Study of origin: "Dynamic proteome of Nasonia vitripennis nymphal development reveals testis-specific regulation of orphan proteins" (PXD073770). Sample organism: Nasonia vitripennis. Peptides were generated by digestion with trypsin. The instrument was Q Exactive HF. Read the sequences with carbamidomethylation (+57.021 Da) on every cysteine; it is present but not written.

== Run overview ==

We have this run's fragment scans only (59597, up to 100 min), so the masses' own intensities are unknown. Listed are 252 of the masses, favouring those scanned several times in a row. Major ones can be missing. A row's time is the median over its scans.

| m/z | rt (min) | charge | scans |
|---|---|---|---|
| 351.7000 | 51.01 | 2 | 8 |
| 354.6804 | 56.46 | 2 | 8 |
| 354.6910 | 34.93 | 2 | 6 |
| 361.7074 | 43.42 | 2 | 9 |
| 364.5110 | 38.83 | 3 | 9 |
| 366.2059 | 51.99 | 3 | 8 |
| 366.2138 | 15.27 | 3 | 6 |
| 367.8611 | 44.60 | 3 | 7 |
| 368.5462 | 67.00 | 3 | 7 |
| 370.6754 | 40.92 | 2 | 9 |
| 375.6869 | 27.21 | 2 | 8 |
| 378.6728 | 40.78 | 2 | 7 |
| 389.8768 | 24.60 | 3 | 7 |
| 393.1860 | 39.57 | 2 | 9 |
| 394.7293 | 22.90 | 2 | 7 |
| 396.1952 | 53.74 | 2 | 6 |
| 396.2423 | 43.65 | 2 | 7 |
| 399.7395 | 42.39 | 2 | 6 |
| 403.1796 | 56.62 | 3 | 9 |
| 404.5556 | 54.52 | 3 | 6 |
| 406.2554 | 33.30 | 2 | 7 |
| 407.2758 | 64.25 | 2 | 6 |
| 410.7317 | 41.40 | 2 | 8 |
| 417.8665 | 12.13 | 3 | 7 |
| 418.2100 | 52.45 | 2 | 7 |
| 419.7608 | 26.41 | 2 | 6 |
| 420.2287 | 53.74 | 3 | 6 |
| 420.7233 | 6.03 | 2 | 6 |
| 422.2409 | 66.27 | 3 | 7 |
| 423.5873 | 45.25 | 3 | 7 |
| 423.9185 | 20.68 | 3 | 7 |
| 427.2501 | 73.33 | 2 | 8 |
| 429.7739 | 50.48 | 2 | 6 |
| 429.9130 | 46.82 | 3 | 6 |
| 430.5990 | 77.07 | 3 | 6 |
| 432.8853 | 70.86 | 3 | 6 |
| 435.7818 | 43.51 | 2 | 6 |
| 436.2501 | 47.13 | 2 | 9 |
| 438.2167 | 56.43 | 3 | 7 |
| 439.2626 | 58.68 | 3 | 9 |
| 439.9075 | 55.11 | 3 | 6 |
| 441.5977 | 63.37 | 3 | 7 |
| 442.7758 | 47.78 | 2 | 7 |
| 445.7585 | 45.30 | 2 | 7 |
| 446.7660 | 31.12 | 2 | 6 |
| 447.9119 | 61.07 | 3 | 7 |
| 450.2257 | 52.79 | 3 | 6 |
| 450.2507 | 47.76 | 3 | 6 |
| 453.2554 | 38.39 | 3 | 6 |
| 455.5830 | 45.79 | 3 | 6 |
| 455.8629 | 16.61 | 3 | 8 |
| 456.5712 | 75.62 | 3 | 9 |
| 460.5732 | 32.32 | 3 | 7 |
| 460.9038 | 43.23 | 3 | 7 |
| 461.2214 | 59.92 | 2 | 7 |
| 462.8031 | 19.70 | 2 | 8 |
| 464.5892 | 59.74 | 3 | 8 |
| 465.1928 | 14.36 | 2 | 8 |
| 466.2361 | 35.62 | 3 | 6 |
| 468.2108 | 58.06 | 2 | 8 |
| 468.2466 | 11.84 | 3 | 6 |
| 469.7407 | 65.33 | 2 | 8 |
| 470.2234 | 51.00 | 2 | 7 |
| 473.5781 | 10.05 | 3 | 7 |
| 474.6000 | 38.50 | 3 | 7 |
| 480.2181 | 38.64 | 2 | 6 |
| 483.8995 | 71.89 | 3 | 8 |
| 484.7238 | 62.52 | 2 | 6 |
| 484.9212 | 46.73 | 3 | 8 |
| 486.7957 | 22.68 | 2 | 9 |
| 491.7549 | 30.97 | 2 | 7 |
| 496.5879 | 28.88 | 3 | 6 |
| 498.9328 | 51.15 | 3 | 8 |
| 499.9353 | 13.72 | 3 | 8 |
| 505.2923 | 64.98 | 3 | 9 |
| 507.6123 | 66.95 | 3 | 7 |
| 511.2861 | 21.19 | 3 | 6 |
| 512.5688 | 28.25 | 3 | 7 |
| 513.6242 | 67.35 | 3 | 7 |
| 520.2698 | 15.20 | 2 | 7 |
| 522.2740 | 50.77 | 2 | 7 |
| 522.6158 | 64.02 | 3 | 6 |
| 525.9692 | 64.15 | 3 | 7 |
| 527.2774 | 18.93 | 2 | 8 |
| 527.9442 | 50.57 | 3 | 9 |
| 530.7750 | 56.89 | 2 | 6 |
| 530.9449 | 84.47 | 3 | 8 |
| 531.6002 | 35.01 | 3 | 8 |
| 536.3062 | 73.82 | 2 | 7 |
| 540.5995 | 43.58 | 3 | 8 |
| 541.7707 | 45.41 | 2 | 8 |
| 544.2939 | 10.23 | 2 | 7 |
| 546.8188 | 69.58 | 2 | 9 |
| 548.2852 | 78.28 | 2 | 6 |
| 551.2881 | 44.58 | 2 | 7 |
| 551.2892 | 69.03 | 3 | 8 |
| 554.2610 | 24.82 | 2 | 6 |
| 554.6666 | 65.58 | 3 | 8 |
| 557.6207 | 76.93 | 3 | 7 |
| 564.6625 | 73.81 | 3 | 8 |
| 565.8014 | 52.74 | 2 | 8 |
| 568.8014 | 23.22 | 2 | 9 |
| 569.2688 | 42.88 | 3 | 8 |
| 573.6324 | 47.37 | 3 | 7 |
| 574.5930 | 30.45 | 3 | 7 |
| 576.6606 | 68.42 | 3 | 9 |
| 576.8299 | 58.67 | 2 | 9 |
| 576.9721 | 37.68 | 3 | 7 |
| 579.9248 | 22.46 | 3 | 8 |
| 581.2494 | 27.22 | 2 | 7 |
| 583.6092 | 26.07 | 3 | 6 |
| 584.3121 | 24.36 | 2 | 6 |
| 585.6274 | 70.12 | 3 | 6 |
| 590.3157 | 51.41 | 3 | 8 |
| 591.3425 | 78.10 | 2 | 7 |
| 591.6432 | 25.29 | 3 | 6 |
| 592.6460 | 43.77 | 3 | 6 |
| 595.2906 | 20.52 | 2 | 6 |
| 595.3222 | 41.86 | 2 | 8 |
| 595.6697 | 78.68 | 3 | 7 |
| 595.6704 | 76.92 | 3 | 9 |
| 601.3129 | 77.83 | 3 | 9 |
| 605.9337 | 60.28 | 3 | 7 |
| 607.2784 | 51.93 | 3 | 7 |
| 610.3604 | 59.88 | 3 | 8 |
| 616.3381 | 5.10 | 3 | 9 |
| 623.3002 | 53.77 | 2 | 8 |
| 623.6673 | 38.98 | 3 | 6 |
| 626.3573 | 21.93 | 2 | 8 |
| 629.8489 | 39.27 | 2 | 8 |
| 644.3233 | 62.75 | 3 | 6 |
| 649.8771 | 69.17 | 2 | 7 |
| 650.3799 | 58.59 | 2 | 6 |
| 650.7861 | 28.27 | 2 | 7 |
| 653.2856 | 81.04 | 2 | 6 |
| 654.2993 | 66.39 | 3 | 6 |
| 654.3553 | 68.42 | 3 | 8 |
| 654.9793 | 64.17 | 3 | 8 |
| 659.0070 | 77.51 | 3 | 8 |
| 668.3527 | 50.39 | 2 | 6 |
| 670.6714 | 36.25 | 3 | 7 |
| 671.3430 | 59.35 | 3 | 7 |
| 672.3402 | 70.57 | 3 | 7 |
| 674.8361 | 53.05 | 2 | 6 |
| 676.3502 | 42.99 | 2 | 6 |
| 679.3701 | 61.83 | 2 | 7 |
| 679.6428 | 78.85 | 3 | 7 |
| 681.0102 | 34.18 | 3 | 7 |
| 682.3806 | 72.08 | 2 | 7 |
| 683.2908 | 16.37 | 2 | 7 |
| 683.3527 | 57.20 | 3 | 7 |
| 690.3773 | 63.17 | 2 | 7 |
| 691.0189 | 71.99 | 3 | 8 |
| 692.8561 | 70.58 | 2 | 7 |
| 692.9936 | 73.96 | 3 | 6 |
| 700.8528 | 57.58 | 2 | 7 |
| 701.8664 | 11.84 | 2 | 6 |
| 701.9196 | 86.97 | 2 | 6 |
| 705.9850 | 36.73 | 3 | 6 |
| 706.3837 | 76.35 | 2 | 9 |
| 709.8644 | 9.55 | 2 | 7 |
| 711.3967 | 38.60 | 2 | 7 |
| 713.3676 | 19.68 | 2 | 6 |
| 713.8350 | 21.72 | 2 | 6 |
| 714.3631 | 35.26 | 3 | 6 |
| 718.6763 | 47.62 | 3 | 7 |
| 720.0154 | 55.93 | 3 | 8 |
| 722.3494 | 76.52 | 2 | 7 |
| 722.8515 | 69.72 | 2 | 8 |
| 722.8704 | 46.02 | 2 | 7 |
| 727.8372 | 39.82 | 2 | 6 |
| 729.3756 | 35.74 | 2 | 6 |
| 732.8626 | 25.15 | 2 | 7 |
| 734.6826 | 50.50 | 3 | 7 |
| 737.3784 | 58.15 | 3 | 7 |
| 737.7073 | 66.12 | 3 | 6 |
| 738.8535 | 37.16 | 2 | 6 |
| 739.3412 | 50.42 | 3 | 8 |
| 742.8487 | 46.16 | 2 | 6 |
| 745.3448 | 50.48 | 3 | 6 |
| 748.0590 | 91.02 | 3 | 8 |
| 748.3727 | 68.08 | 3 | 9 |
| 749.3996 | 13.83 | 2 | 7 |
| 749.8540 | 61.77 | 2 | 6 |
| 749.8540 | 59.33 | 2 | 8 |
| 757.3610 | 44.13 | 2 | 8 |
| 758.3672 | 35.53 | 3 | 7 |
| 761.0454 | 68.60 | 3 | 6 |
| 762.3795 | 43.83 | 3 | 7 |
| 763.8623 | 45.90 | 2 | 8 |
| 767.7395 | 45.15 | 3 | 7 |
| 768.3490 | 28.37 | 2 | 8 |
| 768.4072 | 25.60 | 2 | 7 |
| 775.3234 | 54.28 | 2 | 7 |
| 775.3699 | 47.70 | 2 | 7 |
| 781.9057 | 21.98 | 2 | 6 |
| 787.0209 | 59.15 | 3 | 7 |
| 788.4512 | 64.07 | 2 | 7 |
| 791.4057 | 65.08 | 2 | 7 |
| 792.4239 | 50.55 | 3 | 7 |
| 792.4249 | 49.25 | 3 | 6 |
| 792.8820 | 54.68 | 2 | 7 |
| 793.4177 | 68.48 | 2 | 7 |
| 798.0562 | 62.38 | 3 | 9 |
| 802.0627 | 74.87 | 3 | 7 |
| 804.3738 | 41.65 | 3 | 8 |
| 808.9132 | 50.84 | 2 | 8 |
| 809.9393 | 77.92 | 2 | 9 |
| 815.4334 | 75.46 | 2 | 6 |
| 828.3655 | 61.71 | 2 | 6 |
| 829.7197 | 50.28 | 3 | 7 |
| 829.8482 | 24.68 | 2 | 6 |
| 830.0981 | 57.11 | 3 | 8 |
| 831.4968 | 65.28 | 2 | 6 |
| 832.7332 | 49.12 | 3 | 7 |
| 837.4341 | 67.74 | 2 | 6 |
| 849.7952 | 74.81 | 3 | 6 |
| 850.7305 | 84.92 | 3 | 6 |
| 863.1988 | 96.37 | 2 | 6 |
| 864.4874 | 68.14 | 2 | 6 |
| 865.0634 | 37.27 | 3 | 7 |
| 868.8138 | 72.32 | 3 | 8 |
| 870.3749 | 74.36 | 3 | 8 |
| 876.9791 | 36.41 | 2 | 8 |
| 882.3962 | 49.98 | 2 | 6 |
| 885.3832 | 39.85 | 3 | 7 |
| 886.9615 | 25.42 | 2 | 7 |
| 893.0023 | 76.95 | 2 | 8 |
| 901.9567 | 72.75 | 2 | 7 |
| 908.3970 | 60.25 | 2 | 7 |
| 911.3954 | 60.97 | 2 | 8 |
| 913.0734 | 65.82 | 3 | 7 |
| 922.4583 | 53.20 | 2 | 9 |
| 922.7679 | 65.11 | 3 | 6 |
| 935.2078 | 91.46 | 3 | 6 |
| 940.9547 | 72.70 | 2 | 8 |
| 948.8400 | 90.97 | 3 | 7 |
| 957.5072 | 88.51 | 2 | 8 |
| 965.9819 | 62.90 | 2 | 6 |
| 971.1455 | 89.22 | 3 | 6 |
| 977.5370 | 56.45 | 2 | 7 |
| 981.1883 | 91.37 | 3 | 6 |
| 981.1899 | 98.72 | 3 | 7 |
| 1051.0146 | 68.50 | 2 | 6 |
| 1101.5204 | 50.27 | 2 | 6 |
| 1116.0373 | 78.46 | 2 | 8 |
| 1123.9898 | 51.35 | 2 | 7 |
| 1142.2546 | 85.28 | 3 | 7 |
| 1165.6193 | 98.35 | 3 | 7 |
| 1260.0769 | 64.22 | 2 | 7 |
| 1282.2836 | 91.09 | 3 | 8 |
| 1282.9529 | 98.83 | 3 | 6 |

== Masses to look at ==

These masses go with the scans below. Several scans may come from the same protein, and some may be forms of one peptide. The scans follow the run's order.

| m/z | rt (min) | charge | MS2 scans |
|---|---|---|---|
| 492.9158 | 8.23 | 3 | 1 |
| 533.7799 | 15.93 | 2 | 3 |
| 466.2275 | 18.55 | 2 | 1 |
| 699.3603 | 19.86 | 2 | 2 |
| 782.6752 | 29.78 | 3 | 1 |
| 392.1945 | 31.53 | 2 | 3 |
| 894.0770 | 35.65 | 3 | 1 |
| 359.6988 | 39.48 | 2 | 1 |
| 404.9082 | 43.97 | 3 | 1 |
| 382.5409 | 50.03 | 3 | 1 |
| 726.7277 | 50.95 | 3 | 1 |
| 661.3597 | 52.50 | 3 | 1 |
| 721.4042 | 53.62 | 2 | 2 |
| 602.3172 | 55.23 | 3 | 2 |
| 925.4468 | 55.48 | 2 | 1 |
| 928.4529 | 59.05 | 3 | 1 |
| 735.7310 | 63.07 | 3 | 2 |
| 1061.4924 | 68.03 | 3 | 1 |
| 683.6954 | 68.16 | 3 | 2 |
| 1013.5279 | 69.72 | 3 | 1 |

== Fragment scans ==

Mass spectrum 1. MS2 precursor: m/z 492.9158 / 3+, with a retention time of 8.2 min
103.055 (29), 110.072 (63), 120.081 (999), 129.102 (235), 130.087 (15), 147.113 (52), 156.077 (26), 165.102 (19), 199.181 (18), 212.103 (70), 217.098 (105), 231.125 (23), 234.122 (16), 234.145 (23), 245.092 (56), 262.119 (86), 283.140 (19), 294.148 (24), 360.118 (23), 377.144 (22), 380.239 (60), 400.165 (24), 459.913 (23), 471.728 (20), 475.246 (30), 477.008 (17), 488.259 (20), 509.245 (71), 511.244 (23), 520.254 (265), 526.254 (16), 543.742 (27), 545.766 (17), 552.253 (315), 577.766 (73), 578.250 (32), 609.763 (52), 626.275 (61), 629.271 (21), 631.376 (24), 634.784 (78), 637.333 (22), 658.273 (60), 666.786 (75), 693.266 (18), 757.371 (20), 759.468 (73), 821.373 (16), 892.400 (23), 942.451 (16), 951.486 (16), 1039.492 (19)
Ranking:
* KHFDPSQKPQQH [50%]
Protein: Homogentisate 1,2-dioxygenase (100120891, A0A7M7G5U3), if the peptide is right
Fragment assignments: 156.077 -> y1+; 509.245 -> y4+; 637.333 -> y5+; 475.246 -> y8++; 951.486 -> b8-NH3+; 400.165 -> HFD internal; 110.072 -> immonium H; 120.081 -> immonium F

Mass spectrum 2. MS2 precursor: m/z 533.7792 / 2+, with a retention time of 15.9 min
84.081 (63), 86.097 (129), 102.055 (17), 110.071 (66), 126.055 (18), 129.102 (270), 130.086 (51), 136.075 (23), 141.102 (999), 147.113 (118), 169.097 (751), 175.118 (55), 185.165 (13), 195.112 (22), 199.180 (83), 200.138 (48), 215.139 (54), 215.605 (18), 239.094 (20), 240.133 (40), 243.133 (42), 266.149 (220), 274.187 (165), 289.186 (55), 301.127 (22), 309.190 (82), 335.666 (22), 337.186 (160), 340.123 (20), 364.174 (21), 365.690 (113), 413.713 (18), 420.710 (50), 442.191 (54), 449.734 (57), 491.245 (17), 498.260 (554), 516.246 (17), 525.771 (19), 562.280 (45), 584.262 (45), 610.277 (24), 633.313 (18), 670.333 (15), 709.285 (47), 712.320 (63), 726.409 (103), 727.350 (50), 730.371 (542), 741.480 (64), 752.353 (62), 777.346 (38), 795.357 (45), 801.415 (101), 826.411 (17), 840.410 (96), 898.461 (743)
Ranking:
* APPAPAASDAAK [99%]
Protein: Reticulon-like protein (A0A7M7T9Y5)
Fragment assignments: 147.113 -> y1+; 289.186 -> y3+; 491.245 -> y5+; 562.280 -> y6+; 633.313 -> y7+; 730.371 -> y8+; 365.690 -> y8++; 801.415 -> y9+; 898.461 -> y10+; 449.734 -> y10++; 498.260 -> y11++; 169.097 -> b2+; 266.149 -> b3+; 337.186 -> b4+; 129.102 -> y1-H2O+; 130.086 -> y1-NH3+; 200.138 -> y2-H2O+; 141.102 -> a2+; 309.190 -> a4+; 195.112 -> PP internal; 240.133 -> APA internal; 442.191 -> PAASD internal; 84.081 -> immonium K-NH3

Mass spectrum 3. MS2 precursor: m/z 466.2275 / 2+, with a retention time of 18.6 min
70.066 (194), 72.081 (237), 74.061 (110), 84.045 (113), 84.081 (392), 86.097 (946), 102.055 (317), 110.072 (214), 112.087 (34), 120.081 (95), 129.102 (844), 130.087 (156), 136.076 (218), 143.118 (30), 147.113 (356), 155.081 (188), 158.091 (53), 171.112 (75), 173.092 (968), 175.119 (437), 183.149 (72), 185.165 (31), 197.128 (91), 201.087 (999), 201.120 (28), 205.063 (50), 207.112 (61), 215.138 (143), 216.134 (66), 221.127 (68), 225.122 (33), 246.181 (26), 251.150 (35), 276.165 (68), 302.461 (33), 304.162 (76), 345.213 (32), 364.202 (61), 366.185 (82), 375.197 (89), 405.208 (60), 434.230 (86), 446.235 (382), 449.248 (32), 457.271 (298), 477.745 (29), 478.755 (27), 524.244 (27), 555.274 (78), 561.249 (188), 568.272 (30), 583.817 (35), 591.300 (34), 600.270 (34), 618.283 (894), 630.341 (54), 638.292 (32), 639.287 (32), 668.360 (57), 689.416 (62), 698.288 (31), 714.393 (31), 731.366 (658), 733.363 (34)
Ranking:
* AELGDAAER [99%]
Protein: Reticulon-like protein (A0A7M7T9Y5)
Fragment assignments: 175.119 -> y1+; 304.162 -> y2+; 375.197 -> y3+; 446.235 -> y4+; 618.283 -> y6+; 731.366 -> y7+; 366.185 -> y7++; 201.087 -> b2+; 158.091 -> y1-NH3+; 600.270 -> y6-H2O+; 173.092 -> a2+; 143.118 -> LG-CO internal; 171.112 -> LG internal; 84.045 -> immonium E-H2O; 86.097 -> immonium L/I; 102.055 -> immonium E; 112.087 -> immonium R-NH3

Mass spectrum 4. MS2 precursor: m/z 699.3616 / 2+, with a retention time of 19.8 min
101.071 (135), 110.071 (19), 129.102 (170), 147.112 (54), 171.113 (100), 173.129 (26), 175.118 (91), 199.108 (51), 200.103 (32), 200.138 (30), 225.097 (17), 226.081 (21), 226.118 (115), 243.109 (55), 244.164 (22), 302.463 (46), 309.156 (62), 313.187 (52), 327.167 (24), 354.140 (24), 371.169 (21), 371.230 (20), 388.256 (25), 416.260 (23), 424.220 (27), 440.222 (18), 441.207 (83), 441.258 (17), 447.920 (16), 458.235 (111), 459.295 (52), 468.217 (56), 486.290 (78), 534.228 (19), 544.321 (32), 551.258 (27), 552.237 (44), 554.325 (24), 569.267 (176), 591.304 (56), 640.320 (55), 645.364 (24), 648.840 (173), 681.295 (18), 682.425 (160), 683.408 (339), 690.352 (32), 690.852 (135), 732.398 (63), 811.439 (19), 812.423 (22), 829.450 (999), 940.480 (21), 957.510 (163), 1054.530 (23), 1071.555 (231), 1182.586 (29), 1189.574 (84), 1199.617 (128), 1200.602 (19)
Ranking:
* TPQNQPSTQQLR [99%]
Protein: Gawky (A0A7M7PZ77)
Fragment assignments: 175.118 -> y1+; 416.260 -> y3+; 544.321 -> y4+; 645.364 -> y5+; 732.398 -> y6+; 829.450 -> y7+; 957.510 -> y8+; 1071.555 -> y9+; 1199.617 -> y10+; 648.840 -> y11++; 199.108 -> b2+; 327.167 -> b3+; 441.207 -> b4+; 569.267 -> b5+; 811.439 -> y7-H2O+; 812.423 -> y7-NH3+; 940.480 -> y8-NH3+; 1054.530 -> y9-NH3+; 1182.586 -> y10-NH3+; 591.304 -> y10-H2O++; 640.320 -> y11-NH3++; 309.156 -> b3-H2O+; 551.258 -> b5-H2O+; 552.237 -> b5-NH3+; 171.113 -> a2+; 690.352 -> p-H2O++; 690.852 -> p-NH3++; 226.118 -> PQ internal; 243.109 -> QN internal; 371.169 -> QNQ internal; 468.217 -> PQNQ internal; 101.071 -> immonium Q

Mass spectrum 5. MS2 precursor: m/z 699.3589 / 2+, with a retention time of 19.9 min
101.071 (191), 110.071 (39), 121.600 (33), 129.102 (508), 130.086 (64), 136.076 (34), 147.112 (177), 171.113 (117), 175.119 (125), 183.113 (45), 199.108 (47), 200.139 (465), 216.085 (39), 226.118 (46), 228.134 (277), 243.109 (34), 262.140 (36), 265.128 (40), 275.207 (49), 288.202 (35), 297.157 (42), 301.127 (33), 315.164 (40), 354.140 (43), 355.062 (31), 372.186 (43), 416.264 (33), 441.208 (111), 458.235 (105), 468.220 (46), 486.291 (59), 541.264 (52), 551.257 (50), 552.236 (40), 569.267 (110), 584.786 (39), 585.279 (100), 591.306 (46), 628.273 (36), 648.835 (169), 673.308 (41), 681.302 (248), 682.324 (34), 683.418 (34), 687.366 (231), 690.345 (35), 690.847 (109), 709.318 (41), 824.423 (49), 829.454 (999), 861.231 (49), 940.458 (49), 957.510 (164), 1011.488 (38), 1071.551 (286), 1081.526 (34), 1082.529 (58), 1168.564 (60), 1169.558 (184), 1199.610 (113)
The same precursor as scan 4 and at about the same time. Recurring here: that scan's b5+, y1+, y3+, y7+, y8+, y9+, y10+ and y11++.
Ranking:
* TPQNQPSTQQLR [99%]
Protein: Gawky (A0A7M7PZ77)
Fragment assignments: 175.119 -> y1+; 288.202 -> y2+; 416.264 -> y3+; 829.454 -> y7+; 957.510 -> y8+; 1071.551 -> y9+; 1199.610 -> y10+; 648.835 -> y11++; 199.108 -> b2+; 441.208 -> b4+; 569.267 -> b5+; 591.306 -> y10-H2O++; 551.257 -> b5-H2O+; 552.236 -> b5-NH3+; 171.113 -> a2+; 690.847 -> p-NH3++; 468.220 -> PQNQ internal; 101.071 -> immonium Q

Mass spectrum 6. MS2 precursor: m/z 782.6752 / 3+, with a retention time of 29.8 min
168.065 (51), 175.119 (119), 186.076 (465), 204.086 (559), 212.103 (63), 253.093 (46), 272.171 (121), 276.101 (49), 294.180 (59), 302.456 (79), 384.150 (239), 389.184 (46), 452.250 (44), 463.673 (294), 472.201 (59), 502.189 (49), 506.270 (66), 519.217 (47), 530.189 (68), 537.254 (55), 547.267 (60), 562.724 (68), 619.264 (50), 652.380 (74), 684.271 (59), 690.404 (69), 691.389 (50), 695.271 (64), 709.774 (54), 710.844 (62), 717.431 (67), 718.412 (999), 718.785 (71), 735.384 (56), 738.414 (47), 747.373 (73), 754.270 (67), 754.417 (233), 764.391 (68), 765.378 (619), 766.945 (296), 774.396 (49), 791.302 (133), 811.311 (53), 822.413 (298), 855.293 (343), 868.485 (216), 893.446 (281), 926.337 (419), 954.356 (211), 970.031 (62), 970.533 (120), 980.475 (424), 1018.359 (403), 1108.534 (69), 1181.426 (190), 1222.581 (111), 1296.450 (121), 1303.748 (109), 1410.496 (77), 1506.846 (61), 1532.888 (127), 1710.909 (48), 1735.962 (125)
Ranking:
* HDGGHSGYDPTNQSASTQSFPR [99%]
Protein: Gawky (A0A7M7PZ77)
Fragment assignments: 175.119 -> y1+; 272.171 -> y2+; 506.270 -> y4+; 735.384 -> y6+; 822.413 -> y7+; 893.446 -> y8+; 980.475 -> y9+; 1108.534 -> y10+; 1222.581 -> y11+; 710.844 -> y13++; 253.093 -> b2+; 811.311 -> b8+; 926.337 -> b9+; 463.673 -> b9++; 562.724 -> b11++
Looks chimeric with: GPNDYYCDEM[+15.9949]ER, 2+, precursor 782.79. Ions: 384.150 -> b4+; 855.293 -> y6+; 1018.359 -> y7+; 1181.426 -> y8+; 1296.450 -> y9+; 1410.496 -> y10+

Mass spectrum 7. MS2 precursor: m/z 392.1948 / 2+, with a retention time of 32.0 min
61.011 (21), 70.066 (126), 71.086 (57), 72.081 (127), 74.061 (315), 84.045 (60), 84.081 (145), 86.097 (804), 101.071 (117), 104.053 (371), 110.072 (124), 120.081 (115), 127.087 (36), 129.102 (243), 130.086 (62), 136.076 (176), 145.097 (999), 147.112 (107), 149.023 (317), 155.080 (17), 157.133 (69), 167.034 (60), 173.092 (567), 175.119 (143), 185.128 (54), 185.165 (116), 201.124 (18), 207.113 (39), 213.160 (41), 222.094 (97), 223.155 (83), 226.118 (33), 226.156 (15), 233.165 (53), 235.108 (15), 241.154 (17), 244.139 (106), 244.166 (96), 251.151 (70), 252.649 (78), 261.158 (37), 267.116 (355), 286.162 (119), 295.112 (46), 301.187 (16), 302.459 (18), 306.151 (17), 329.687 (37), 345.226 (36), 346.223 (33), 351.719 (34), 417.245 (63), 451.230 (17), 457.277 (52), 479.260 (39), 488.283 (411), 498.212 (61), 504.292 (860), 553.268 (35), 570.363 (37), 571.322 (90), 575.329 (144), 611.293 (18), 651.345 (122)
Ranking: unidentified

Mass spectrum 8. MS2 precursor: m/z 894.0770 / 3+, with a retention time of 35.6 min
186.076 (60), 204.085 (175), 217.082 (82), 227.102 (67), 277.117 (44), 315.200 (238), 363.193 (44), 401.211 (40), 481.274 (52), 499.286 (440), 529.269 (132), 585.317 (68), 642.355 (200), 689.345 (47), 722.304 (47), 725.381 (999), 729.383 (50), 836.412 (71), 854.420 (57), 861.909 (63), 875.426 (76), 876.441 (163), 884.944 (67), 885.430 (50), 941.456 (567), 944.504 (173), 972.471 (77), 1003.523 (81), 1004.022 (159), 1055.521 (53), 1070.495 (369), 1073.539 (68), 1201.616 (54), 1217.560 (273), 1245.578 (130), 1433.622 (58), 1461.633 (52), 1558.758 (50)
Ranking:
* SNKAQLSGGETGDSEFESEPEPSPAK via the M+2 peak [99%]
Protein: Reticulon-like protein (A0A7M7T9Y5)
Fragment assignments: 315.200 -> y3+; 499.286 -> y5+; 725.381 -> y7+; 363.193 -> y7++; 854.420 -> y8+; 941.456 -> y9+; 1070.495 -> y10+; 1217.560 -> y11+; 1433.622 -> y13+; 401.211 -> b4+; 529.269 -> b5+; 642.355 -> b6+; 729.383 -> b7+; 972.471 -> b10+; 1245.578 -> b13+; 1461.633 -> b15+; 481.274 -> y5-H2O+; 836.412 -> y8-H2O+; 1055.521 -> b11-H2O+; 217.082 -> SE internal; 227.102 -> EP internal; 277.117 -> EF internal

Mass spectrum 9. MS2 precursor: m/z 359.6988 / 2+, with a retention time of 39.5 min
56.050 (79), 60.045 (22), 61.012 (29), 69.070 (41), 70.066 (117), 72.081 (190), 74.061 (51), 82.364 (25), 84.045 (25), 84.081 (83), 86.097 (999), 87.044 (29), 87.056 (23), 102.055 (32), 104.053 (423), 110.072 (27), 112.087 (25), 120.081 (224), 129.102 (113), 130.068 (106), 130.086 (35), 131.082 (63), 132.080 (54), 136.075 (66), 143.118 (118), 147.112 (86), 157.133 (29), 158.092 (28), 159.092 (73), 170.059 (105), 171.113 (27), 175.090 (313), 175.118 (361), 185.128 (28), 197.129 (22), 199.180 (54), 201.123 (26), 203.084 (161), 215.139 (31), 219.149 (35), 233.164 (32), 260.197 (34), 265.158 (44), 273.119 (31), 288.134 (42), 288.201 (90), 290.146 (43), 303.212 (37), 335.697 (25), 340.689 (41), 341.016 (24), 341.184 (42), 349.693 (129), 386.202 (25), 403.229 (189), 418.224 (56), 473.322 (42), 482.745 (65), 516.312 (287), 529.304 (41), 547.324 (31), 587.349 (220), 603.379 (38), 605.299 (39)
Ranking:
* MAIANAK [98%]
Protein: DDE Tnp4 domain-containing protein (A0A7M7QKD8)
Fragment assignments: 147.112 -> y1+; 403.229 -> y4+; 516.312 -> y5+; 587.349 -> y6+; 203.084 -> b2+; 129.102 -> y1-H2O+; 130.086 -> y1-NH3+; 201.123 -> y2-NH3+; 386.202 -> y4-NH3+; 175.090 -> a2+; 157.133 -> AI-CO internal; 185.128 -> AI internal; 84.081 -> immonium K-NH3; 86.097 -> immonium L/I; 87.056 -> immonium N; 104.053 -> immonium M

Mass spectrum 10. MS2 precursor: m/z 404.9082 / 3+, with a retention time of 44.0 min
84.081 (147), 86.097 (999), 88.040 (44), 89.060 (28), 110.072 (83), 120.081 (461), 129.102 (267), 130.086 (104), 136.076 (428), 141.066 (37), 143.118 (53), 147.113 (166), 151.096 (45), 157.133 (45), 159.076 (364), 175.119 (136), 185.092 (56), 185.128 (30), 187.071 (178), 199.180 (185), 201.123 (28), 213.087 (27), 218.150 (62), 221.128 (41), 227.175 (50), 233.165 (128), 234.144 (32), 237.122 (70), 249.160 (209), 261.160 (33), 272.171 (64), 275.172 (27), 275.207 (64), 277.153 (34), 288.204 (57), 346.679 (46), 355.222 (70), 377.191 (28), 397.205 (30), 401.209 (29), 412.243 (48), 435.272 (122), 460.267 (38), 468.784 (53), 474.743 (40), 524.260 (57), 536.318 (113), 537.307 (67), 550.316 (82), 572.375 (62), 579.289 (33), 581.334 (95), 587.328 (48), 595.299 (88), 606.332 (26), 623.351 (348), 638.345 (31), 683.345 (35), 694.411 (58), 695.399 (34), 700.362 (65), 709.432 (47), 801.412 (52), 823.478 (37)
Ranking:
* LYLNHGIALAK [99%]
Protein: Gawky (A0A7M7PZ77)
Fragment assignments: 147.113 -> y1+; 218.150 -> y2+; 572.375 -> y6+; 709.432 -> y7+; 355.222 -> y7++; 823.478 -> y8+; 412.243 -> y8++; 468.784 -> y9++; 550.316 -> y10++; 277.153 -> b2+; 129.102 -> y1-H2O+; 130.086 -> y1-NH3+; 201.123 -> y2-NH3+; 460.267 -> y9-NH3++; 249.160 -> a2+; 84.081 -> immonium K-NH3; 86.097 -> immonium L/I; 110.072 -> immonium H; 136.076 -> immonium Y

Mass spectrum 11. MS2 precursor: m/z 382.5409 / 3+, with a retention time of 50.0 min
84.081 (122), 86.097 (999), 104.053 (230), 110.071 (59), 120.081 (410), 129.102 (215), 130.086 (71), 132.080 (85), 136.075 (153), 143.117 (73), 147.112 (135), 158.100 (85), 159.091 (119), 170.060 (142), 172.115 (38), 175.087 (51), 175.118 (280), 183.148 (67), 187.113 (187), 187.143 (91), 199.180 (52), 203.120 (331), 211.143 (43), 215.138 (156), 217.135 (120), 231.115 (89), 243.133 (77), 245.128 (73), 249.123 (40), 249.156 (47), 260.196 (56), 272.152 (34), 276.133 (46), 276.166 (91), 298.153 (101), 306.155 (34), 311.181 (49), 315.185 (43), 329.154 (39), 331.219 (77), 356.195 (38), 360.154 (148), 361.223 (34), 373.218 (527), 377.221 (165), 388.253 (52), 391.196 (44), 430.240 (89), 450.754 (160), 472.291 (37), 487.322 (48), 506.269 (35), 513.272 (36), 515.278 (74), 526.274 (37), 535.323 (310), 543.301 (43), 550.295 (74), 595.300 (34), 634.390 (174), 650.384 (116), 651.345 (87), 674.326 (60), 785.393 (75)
Ranking:
* WKPFDVPTR [99%]
Protein: Homogentisate 1,2-dioxygenase (100120891, A0A7M7G5U3)
Fragment assignments: 175.118 -> y1+; 276.166 -> y2+; 373.218 -> y3+; 187.113 -> y3++; 472.291 -> y4+; 674.326 -> b5+; 356.195 -> y3-NH3+; 298.153 -> b2-NH3+; 329.154 -> b5-NH3++; 360.154 -> PFD internal; 84.081 -> immonium K-NH3; 120.081 -> immonium F; 159.091 -> immonium W

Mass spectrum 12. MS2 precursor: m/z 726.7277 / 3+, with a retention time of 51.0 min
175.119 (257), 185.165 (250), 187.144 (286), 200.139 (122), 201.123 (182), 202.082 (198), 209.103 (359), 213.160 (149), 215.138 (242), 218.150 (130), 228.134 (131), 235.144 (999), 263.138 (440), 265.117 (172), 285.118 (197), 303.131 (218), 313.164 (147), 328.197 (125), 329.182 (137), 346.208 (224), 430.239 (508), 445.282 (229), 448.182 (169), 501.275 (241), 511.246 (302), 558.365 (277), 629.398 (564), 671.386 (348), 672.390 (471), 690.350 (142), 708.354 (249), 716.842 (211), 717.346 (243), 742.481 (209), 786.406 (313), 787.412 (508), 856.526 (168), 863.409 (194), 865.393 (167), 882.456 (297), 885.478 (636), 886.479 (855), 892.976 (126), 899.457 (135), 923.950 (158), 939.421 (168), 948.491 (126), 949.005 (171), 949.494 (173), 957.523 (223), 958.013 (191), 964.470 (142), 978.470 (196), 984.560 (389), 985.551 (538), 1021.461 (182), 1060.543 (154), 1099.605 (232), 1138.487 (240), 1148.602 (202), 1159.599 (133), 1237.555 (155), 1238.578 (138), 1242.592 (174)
Ranking:
* VYETNKTQIDQNLALVQAK via the M+2 peak [99%]
Protein: Reticulon-like protein (A0A7M7T9Y5)
Fragment assignments: 218.150 -> y2+; 346.208 -> y3+; 445.282 -> y4+; 558.365 -> y5+; 629.398 -> y6+; 742.481 -> y7+; 856.526 -> y8+; 1099.605 -> y10+; 957.523 -> y17++; 263.138 -> b2+; 964.470 -> b8+; 200.139 -> y2-H2O+; 201.123 -> y2-NH3+; 328.197 -> y3-H2O+; 329.182 -> y3-NH3+; 949.005 -> y17-NH3++; 717.346 -> b6-H2O+; 1060.543 -> b9-NH3+; 235.144 -> a2+

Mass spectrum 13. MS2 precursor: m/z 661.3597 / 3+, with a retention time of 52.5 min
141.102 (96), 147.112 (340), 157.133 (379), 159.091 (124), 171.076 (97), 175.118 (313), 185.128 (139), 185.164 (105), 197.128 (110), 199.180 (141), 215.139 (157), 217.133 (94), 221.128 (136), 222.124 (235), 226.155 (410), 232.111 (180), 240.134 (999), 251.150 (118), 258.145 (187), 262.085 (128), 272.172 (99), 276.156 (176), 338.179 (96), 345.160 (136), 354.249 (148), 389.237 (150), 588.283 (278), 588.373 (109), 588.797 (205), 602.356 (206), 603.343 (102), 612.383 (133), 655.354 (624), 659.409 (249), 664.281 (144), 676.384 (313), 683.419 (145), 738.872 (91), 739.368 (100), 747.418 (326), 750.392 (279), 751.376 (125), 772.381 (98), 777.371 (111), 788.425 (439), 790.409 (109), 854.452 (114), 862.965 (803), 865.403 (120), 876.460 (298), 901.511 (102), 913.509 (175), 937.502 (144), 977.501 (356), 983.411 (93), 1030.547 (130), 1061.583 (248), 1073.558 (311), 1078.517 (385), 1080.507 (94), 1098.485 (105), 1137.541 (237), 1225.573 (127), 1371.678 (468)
Ranking:
* EKPKKPEDELWNVLEK [99%]
Protein: Reticulon-like protein (A0A7M7T9Y5)
Fragment assignments: 147.112 -> y1+; 276.156 -> y2+; 389.237 -> y3+; 602.356 -> y5+; 788.425 -> y6+; 901.511 -> y7+; 1030.547 -> y8+; 1371.678 -> y11+; 750.392 -> y12++; 862.965 -> y14++; 258.145 -> b2+; 854.452 -> y14-NH3++; 240.134 -> b2-H2O+; 738.872 -> b12-H2O++; 739.368 -> b12-NH3++; 655.354 -> p-H2O+++; 354.249 -> KPK internal; 159.091 -> immonium W
Looks chimeric with: AICTEAGLM[+15.9949]ALR, 2+, precursor 661.33. Ions: 175.118 -> y1+; 185.128 -> b2+; 345.160 -> b3+; 676.384 -> y6+; 747.418 -> y7+; 876.460 -> y8+; 1137.541 -> y10+

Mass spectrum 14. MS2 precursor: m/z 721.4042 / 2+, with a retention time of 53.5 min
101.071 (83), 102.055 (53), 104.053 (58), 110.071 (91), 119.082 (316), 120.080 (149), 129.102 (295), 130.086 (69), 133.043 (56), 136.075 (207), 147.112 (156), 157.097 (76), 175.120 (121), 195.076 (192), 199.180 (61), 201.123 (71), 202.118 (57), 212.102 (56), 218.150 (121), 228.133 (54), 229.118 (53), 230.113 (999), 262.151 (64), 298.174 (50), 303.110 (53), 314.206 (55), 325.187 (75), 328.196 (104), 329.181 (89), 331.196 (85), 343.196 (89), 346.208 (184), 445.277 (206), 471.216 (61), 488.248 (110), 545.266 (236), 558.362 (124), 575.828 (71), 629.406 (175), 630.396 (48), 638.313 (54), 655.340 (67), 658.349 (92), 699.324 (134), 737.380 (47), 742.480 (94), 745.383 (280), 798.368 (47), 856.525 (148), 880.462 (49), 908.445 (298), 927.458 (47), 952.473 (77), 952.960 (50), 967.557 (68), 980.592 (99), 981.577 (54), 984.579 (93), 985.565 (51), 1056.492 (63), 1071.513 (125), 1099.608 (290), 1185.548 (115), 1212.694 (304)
Ranking:
* TQIDQNLALVQAK [99%]
Protein: Reticulon-like protein (A0A7M7T9Y5)
Fragment assignments: 147.112 -> y1+; 218.150 -> y2+; 346.208 -> y3+; 445.277 -> y4+; 558.362 -> y5+; 742.480 -> y7+; 856.525 -> y8+; 984.579 -> y9+; 1099.608 -> y10+; 1212.694 -> y11+; 230.113 -> b2+; 343.196 -> b3+; 129.102 -> y1-H2O+; 130.086 -> y1-NH3+; 201.123 -> y2-NH3+; 328.196 -> y3-H2O+; 329.181 -> y3-NH3+; 967.557 -> y9-NH3+; 212.102 -> b2-H2O+; 325.187 -> b3-H2O+; 202.118 -> a2+; 228.133 -> NL internal; 229.118 -> ID internal; 471.216 -> IDQN internal; 101.071 -> immonium Q

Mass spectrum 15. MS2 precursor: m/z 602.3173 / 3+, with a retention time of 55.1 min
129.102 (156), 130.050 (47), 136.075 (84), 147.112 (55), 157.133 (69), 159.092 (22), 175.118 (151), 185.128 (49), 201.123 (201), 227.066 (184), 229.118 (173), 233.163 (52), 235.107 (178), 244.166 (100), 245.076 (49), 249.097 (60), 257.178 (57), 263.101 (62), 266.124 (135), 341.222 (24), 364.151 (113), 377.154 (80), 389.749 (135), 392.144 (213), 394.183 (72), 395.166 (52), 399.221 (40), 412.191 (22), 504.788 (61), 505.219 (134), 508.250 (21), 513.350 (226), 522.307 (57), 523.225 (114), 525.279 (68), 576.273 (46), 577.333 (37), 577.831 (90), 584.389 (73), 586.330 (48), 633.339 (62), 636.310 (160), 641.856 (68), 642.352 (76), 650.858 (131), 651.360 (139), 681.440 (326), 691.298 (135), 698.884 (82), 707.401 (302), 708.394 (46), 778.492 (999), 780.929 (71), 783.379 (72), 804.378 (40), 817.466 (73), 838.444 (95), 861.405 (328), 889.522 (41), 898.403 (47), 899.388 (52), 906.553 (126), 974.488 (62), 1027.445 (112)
Ranking:
* [+42.0106]-SDFLEQHQPPAPLKR [99%]
Protein: Reticulon-like protein (A0A7M7T9Y5)
Fragment assignments: 175.118 -> y1+; 513.350 -> y4+; 257.178 -> y4++; 584.389 -> y5+; 681.440 -> y6+; 341.222 -> y6++; 778.492 -> y7+; 389.749 -> y7++; 906.553 -> y8+; 522.307 -> y9++; 586.330 -> y10++; 650.858 -> y11++; 707.401 -> y12++; 780.929 -> y13++; 838.444 -> y14++; 130.050 -> b1+; 245.076 -> b2+; 392.144 -> b3+; 899.388 -> b7+; 1027.445 -> b8+; 889.522 -> y8-NH3+; 577.831 -> y10-NH3++; 641.856 -> y11-H2O++; 642.352 -> y11-NH3++; 698.884 -> y12-NH3++; 227.066 -> b2-H2O+; 505.219 -> b8-H2O++; 364.151 -> a3+; 235.107 -> DF-CO internal; 263.101 -> DF internal; 266.124 -> QH internal; 377.154 -> EQH-H2O internal; 394.183 -> QHQ internal; 395.166 -> EQH internal; 508.250 -> LEQH internal; 523.225 -> EQHQ internal; 651.360 -> y11++ isotope

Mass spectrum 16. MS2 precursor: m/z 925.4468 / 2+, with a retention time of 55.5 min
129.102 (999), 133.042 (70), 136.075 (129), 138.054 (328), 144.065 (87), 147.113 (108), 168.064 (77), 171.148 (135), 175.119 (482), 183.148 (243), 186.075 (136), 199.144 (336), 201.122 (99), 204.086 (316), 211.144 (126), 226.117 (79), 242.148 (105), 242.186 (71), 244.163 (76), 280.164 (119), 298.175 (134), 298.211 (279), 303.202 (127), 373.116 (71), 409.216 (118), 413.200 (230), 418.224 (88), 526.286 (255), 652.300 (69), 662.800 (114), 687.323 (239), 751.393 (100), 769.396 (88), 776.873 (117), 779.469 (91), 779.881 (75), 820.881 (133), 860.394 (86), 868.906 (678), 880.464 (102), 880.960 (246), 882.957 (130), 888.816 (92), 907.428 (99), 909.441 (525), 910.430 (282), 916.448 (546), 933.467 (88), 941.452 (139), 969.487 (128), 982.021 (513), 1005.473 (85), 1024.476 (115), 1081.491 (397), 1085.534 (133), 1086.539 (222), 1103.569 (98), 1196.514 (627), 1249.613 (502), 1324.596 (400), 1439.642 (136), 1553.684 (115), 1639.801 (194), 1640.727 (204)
Ranking:
* LPSLDKDGDSVANEFSR [99%]
Protein: Gawky (A0A7M7PZ77)
Fragment assignments: 175.119 -> y1+; 409.216 -> y3+; 652.300 -> y5+; 909.441 -> y8+; 1024.476 -> y9+; 1081.491 -> y10+; 1196.514 -> y11+; 1324.596 -> y12+; 662.800 -> y12++; 1439.642 -> y13+; 776.873 -> y14++; 868.906 -> y16++; 211.144 -> b2+; 298.175 -> b3+; 526.286 -> b5+; 769.396 -> b7+; 941.452 -> b9+; 860.394 -> y16-NH3++; 280.164 -> b3-H2O+; 751.393 -> b7-H2O+; 183.148 -> a2+; 916.448 -> p-H2O++; 201.122 -> SL internal; 413.200 -> PSLD internal

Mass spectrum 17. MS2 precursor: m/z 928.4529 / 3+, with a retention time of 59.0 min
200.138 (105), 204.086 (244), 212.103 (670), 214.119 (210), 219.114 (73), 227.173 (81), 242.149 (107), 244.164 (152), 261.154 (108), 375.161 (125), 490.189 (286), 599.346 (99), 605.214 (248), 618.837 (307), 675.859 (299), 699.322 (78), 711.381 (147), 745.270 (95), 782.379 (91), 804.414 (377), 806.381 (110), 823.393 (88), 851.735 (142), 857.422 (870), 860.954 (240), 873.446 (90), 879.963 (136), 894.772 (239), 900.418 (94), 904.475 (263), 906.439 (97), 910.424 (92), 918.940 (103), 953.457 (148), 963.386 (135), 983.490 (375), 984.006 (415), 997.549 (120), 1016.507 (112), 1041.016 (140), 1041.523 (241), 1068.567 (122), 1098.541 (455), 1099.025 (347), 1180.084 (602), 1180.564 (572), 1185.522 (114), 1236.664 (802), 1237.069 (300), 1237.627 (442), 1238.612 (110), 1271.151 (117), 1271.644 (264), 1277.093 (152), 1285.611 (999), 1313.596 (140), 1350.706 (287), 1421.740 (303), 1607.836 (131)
Ranking:
* NVPNYDDGTSLWANPAANQRPIQGGK [99%]
Protein: Gawky (A0A7M7PZ77)
Fragment assignments: 261.154 -> y3+; 599.346 -> y6+; 997.549 -> y9+; 1068.567 -> y10+; 1236.664 -> y12+; 618.837 -> y12++; 1350.706 -> y13+; 675.859 -> y13++; 1421.740 -> y14+; 711.381 -> y14++; 1607.836 -> y15+; 804.414 -> y15++; 860.954 -> y16++; 904.475 -> y17++; 983.490 -> y19++; 1041.016 -> y20++; 1098.541 -> y21++; 1180.084 -> y22++; 1237.069 -> y23++; 1285.611 -> y24++; 214.119 -> b2+; 1277.093 -> y24-NH3++; 212.103 -> PN internal; 242.149 -> IQ internal; 375.161 -> PNY internal; 490.189 -> PNYD internal; 605.214 -> PNYDD internal; 1041.523 -> y20++ isotope

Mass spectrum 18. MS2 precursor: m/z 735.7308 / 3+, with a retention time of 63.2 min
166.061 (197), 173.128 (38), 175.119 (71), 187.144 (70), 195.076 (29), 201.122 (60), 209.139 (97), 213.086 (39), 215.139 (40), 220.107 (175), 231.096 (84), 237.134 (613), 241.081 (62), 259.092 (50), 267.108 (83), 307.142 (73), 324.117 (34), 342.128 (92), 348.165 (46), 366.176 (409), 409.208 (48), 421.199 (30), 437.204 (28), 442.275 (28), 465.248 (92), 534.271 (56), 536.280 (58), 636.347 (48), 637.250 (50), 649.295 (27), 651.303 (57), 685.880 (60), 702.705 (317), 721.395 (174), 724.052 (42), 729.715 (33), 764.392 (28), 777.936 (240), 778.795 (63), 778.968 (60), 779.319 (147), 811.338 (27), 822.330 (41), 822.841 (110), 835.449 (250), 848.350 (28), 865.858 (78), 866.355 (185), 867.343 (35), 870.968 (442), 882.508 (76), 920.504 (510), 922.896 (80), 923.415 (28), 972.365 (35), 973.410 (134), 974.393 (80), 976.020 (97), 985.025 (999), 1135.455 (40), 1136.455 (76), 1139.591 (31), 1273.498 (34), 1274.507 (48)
Ranking:
* VHEVADIAVANANAAVSELRR [90%]
Protein: Reticulon-like protein (A0A7M7T9Y5)
Fragment assignments: 175.119 -> y1+; 636.347 -> y12++; 685.880 -> y13++; 721.395 -> y14++; 777.936 -> y15++; 835.449 -> y16++; 870.968 -> y17++; 920.504 -> y18++; 985.025 -> y19++; 702.705 -> y20+++; 237.134 -> b2+; 366.176 -> b3+; 465.248 -> b4+; 536.280 -> b5+; 651.303 -> b6+; 764.392 -> b7+; 976.020 -> y19-H2O++; 348.165 -> b3-H2O+; 409.208 -> b8-H2O++; 209.139 -> a2+; 267.108 -> HE internal

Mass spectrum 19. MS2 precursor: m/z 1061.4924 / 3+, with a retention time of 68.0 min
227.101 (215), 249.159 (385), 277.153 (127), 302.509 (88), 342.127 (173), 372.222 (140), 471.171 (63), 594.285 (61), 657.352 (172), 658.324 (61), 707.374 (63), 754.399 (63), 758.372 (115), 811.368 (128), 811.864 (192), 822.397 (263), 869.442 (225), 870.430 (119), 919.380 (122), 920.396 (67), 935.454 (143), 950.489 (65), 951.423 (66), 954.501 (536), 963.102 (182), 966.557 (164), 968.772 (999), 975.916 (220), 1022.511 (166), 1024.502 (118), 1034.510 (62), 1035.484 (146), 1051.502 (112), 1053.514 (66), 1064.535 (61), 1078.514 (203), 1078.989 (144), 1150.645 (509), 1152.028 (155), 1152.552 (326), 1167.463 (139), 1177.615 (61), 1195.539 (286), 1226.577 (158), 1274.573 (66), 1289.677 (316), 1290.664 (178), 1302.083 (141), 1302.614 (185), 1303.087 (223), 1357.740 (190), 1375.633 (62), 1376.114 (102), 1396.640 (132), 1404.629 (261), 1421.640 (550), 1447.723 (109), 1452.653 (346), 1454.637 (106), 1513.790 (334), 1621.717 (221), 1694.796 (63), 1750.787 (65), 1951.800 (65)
Ranking:
* YLPGFGNEFSSEDERCPGALPVGQNSPQK via the M+2 peak [80%]
* YLPGFGN[+0.9840]EFSSEDERCPGALPVGQNSPQK via the M+1 peak [5%]
The 1 Da shift has two readings: isotope or deamidation.
Protein: Homogentisate 1,2-dioxygenase (100120891, A0A7M7G5U3)
Fragment assignments for the leading candidate: 372.222 -> y3+; 758.372 -> y7+; 954.501 -> y9+; 869.442 -> y16++; 1078.514 -> y20++; 1152.028 -> y21++; 1302.083 -> y24++; 1375.633 -> y25++; 1452.653 -> y27++; 968.772 -> y27+++; 277.153 -> b2+; 1177.615 -> y12-H2O+; 1396.640 -> b26-NH3++; 249.159 -> a2+

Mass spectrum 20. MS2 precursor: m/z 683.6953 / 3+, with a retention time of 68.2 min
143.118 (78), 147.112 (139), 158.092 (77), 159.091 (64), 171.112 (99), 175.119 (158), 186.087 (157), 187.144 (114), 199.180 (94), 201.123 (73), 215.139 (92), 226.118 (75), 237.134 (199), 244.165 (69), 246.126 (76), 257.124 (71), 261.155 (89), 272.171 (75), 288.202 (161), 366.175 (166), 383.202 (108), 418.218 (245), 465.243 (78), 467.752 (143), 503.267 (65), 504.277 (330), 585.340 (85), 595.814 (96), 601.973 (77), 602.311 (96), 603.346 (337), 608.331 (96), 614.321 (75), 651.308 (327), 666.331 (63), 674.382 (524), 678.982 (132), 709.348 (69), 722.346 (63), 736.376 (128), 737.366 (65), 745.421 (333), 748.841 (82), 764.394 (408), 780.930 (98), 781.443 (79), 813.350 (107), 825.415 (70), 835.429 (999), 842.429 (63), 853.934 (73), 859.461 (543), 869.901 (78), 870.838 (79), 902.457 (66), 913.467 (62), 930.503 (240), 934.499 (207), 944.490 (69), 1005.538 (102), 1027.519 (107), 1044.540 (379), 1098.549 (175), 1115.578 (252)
Against scan 18, the neutral mass is about 156.11 Da lighter. The peaks in common include scan 18's b2+, b3+, b4+, b6+, b7+ and y1+.
Ranking:
* VHEVADIAVANANAAVSELR [99%]
Protein: Reticulon-like protein (A0A7M7T9Y5)
Fragment assignments: 175.119 -> y1+; 288.202 -> y2+; 504.277 -> y4+; 603.346 -> y5+; 674.382 -> y6+; 745.421 -> y7+; 859.461 -> y8+; 930.503 -> y9+; 1044.540 -> y10+; 1115.578 -> y11+; 237.134 -> b2+; 366.175 -> b3+; 465.243 -> b4+; 651.308 -> b6+; 764.394 -> b7+; 835.429 -> b8+; 418.218 -> b8++; 934.499 -> b9+; 467.752 -> b9++; 1005.538 -> b10+; 503.267 -> b10++; 595.814 -> b12++; 158.092 -> y1-NH3+; 585.340 -> y5-H2O+; 842.429 -> y8-NH3+; 913.467 -> y9-NH3+; 1027.519 -> y10-NH3+; 1098.549 -> y11-NH3+; 143.118 -> VA-CO internal; 171.112 -> VA internal; 186.087 -> AN internal; 257.124 -> ANA internal

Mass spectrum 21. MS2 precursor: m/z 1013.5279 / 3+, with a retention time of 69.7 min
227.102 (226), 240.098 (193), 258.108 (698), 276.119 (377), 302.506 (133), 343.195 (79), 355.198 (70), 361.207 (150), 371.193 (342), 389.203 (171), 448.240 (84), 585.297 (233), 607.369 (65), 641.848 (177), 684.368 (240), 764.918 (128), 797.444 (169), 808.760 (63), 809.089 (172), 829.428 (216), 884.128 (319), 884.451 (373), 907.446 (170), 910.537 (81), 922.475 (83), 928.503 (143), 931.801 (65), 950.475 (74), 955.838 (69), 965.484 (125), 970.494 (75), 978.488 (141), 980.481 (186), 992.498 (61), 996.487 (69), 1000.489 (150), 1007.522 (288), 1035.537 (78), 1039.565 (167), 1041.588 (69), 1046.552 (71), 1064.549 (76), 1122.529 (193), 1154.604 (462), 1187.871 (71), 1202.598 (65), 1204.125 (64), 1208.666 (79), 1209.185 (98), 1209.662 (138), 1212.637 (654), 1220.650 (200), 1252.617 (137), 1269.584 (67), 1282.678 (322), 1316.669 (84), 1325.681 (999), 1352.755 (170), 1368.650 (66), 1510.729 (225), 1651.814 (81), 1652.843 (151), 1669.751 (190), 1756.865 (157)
Ranking:
* SSTLPEPEKSPELDFVKDEIIVHEATK [99%]
Protein: Reticulon-like protein (A0A7M7T9Y5)
Fragment assignments: 448.240 -> y4+; 585.297 -> y5+; 684.368 -> y6+; 797.444 -> y7+; 910.537 -> y8+; 1039.565 -> y9+; 1154.604 -> y10+; 1282.678 -> y11+; 641.848 -> y11++; 764.918 -> y13++; 1035.537 -> y18++; 1212.637 -> y21++; 1325.681 -> y23++; 276.119 -> b3+; 389.203 -> b4+; 1510.729 -> b14+; 1756.865 -> b16+; 1000.489 -> b18++; 1204.125 -> y21-NH3++; 1316.669 -> y23-H2O++; 258.108 -> b3-H2O+; 371.193 -> b4-H2O+; 361.207 -> a4+; 1007.522 -> p-H2O+++; 227.102 -> PE internal; 343.195 -> VKD internal; 355.198 -> PEK internal

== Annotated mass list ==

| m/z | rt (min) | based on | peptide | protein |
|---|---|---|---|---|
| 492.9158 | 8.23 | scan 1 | KHFDPSQKPQQH (uncertain) | Homogentisate 1,2-dioxygenase (A0A7M7G5U3), if the peptide is right |
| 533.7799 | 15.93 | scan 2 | APPAPAASDAAK | Reticulon-like protein (A0A7M7T9Y5) |
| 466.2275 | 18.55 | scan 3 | AELGDAAER | Reticulon-like protein (A0A7M7T9Y5) |
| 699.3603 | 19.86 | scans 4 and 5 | TPQNQPSTQQLR | Gawky (A0A7M7PZ77) |
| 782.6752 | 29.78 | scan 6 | HDGGHSGYDPTNQSASTQSFPR | Gawky (A0A7M7PZ77) |
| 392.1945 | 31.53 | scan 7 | unlabelled | - |
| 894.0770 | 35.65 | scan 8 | SNKAQLSGGETGDSEFESEPEPSPAK via the M+2 peak | Reticulon-like protein (A0A7M7T9Y5) |
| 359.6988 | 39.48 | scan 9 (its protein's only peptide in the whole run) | MAIANAK | DDE Tnp4 domain-containing protein (A0A7M7QKD8) (rests on one peptide) |
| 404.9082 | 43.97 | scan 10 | LYLNHGIALAK | Gawky (A0A7M7PZ77) |
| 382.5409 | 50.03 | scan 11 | WKPFDVPTR | Homogentisate 1,2-dioxygenase (A0A7M7G5U3) |
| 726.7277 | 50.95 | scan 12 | VYETNKTQIDQNLALVQAK via the M+2 peak | Reticulon-like protein (A0A7M7T9Y5) |
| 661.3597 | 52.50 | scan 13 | EKPKKPEDELWNVLEK | Reticulon-like protein (A0A7M7T9Y5) |
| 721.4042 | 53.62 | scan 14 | TQIDQNLALVQAK | Reticulon-like protein (A0A7M7T9Y5) |
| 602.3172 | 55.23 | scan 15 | [+42.0106]-SDFLEQHQPPAPLKR | Reticulon-like protein (A0A7M7T9Y5) |
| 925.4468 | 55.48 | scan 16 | LPSLDKDGDSVANEFSR | Gawky (A0A7M7PZ77) |
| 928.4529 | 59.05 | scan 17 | NVPNYDDGTSLWANPAANQRPIQGGK | Gawky (A0A7M7PZ77) |
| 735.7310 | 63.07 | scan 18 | VHEVADIAVANANAAVSELRR | Reticulon-like protein (A0A7M7T9Y5) |
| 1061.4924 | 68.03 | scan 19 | YLPGFGNEFSSEDERCPGALPVGQNSPQK via the M+2 peak (uncertain) | Homogentisate 1,2-dioxygenase (A0A7M7G5U3) |
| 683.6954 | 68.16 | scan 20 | VHEVADIAVANANAAVSELR | Reticulon-like protein (A0A7M7T9Y5) |
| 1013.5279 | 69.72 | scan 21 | SSTLPEPEKSPELDFVKDEIIVHEATK | Reticulon-like protein (A0A7M7T9Y5) |

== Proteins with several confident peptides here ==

- Scans 2, 3, 8, 12, 13, 14, 15, 18, 20 and 21: 10 peptides of Reticulon-like protein (A0A7M7T9Y5). These scans cover residues 2-16, 214-225, 270-312, 370-395, 405-413, 536-556 and 602-620 of its 644 residues.
- Scans 4, 5, 6, 10, 16 and 17: 5 peptides of Gawky (A0A7M7PZ77). These scans cover residues 1282-1307, 1502-1523, 1608-1619, 1773-1789 and 2062-2072 of its 2204 residues.
- Scans 11 and 19: 2 peptides of Homogentisate 1,2-dioxygenase (100120891, A0A7M7G5U3). These scans cover residues 7-35 and 100-108 of its 444 residues. Scan 1 may belong here too.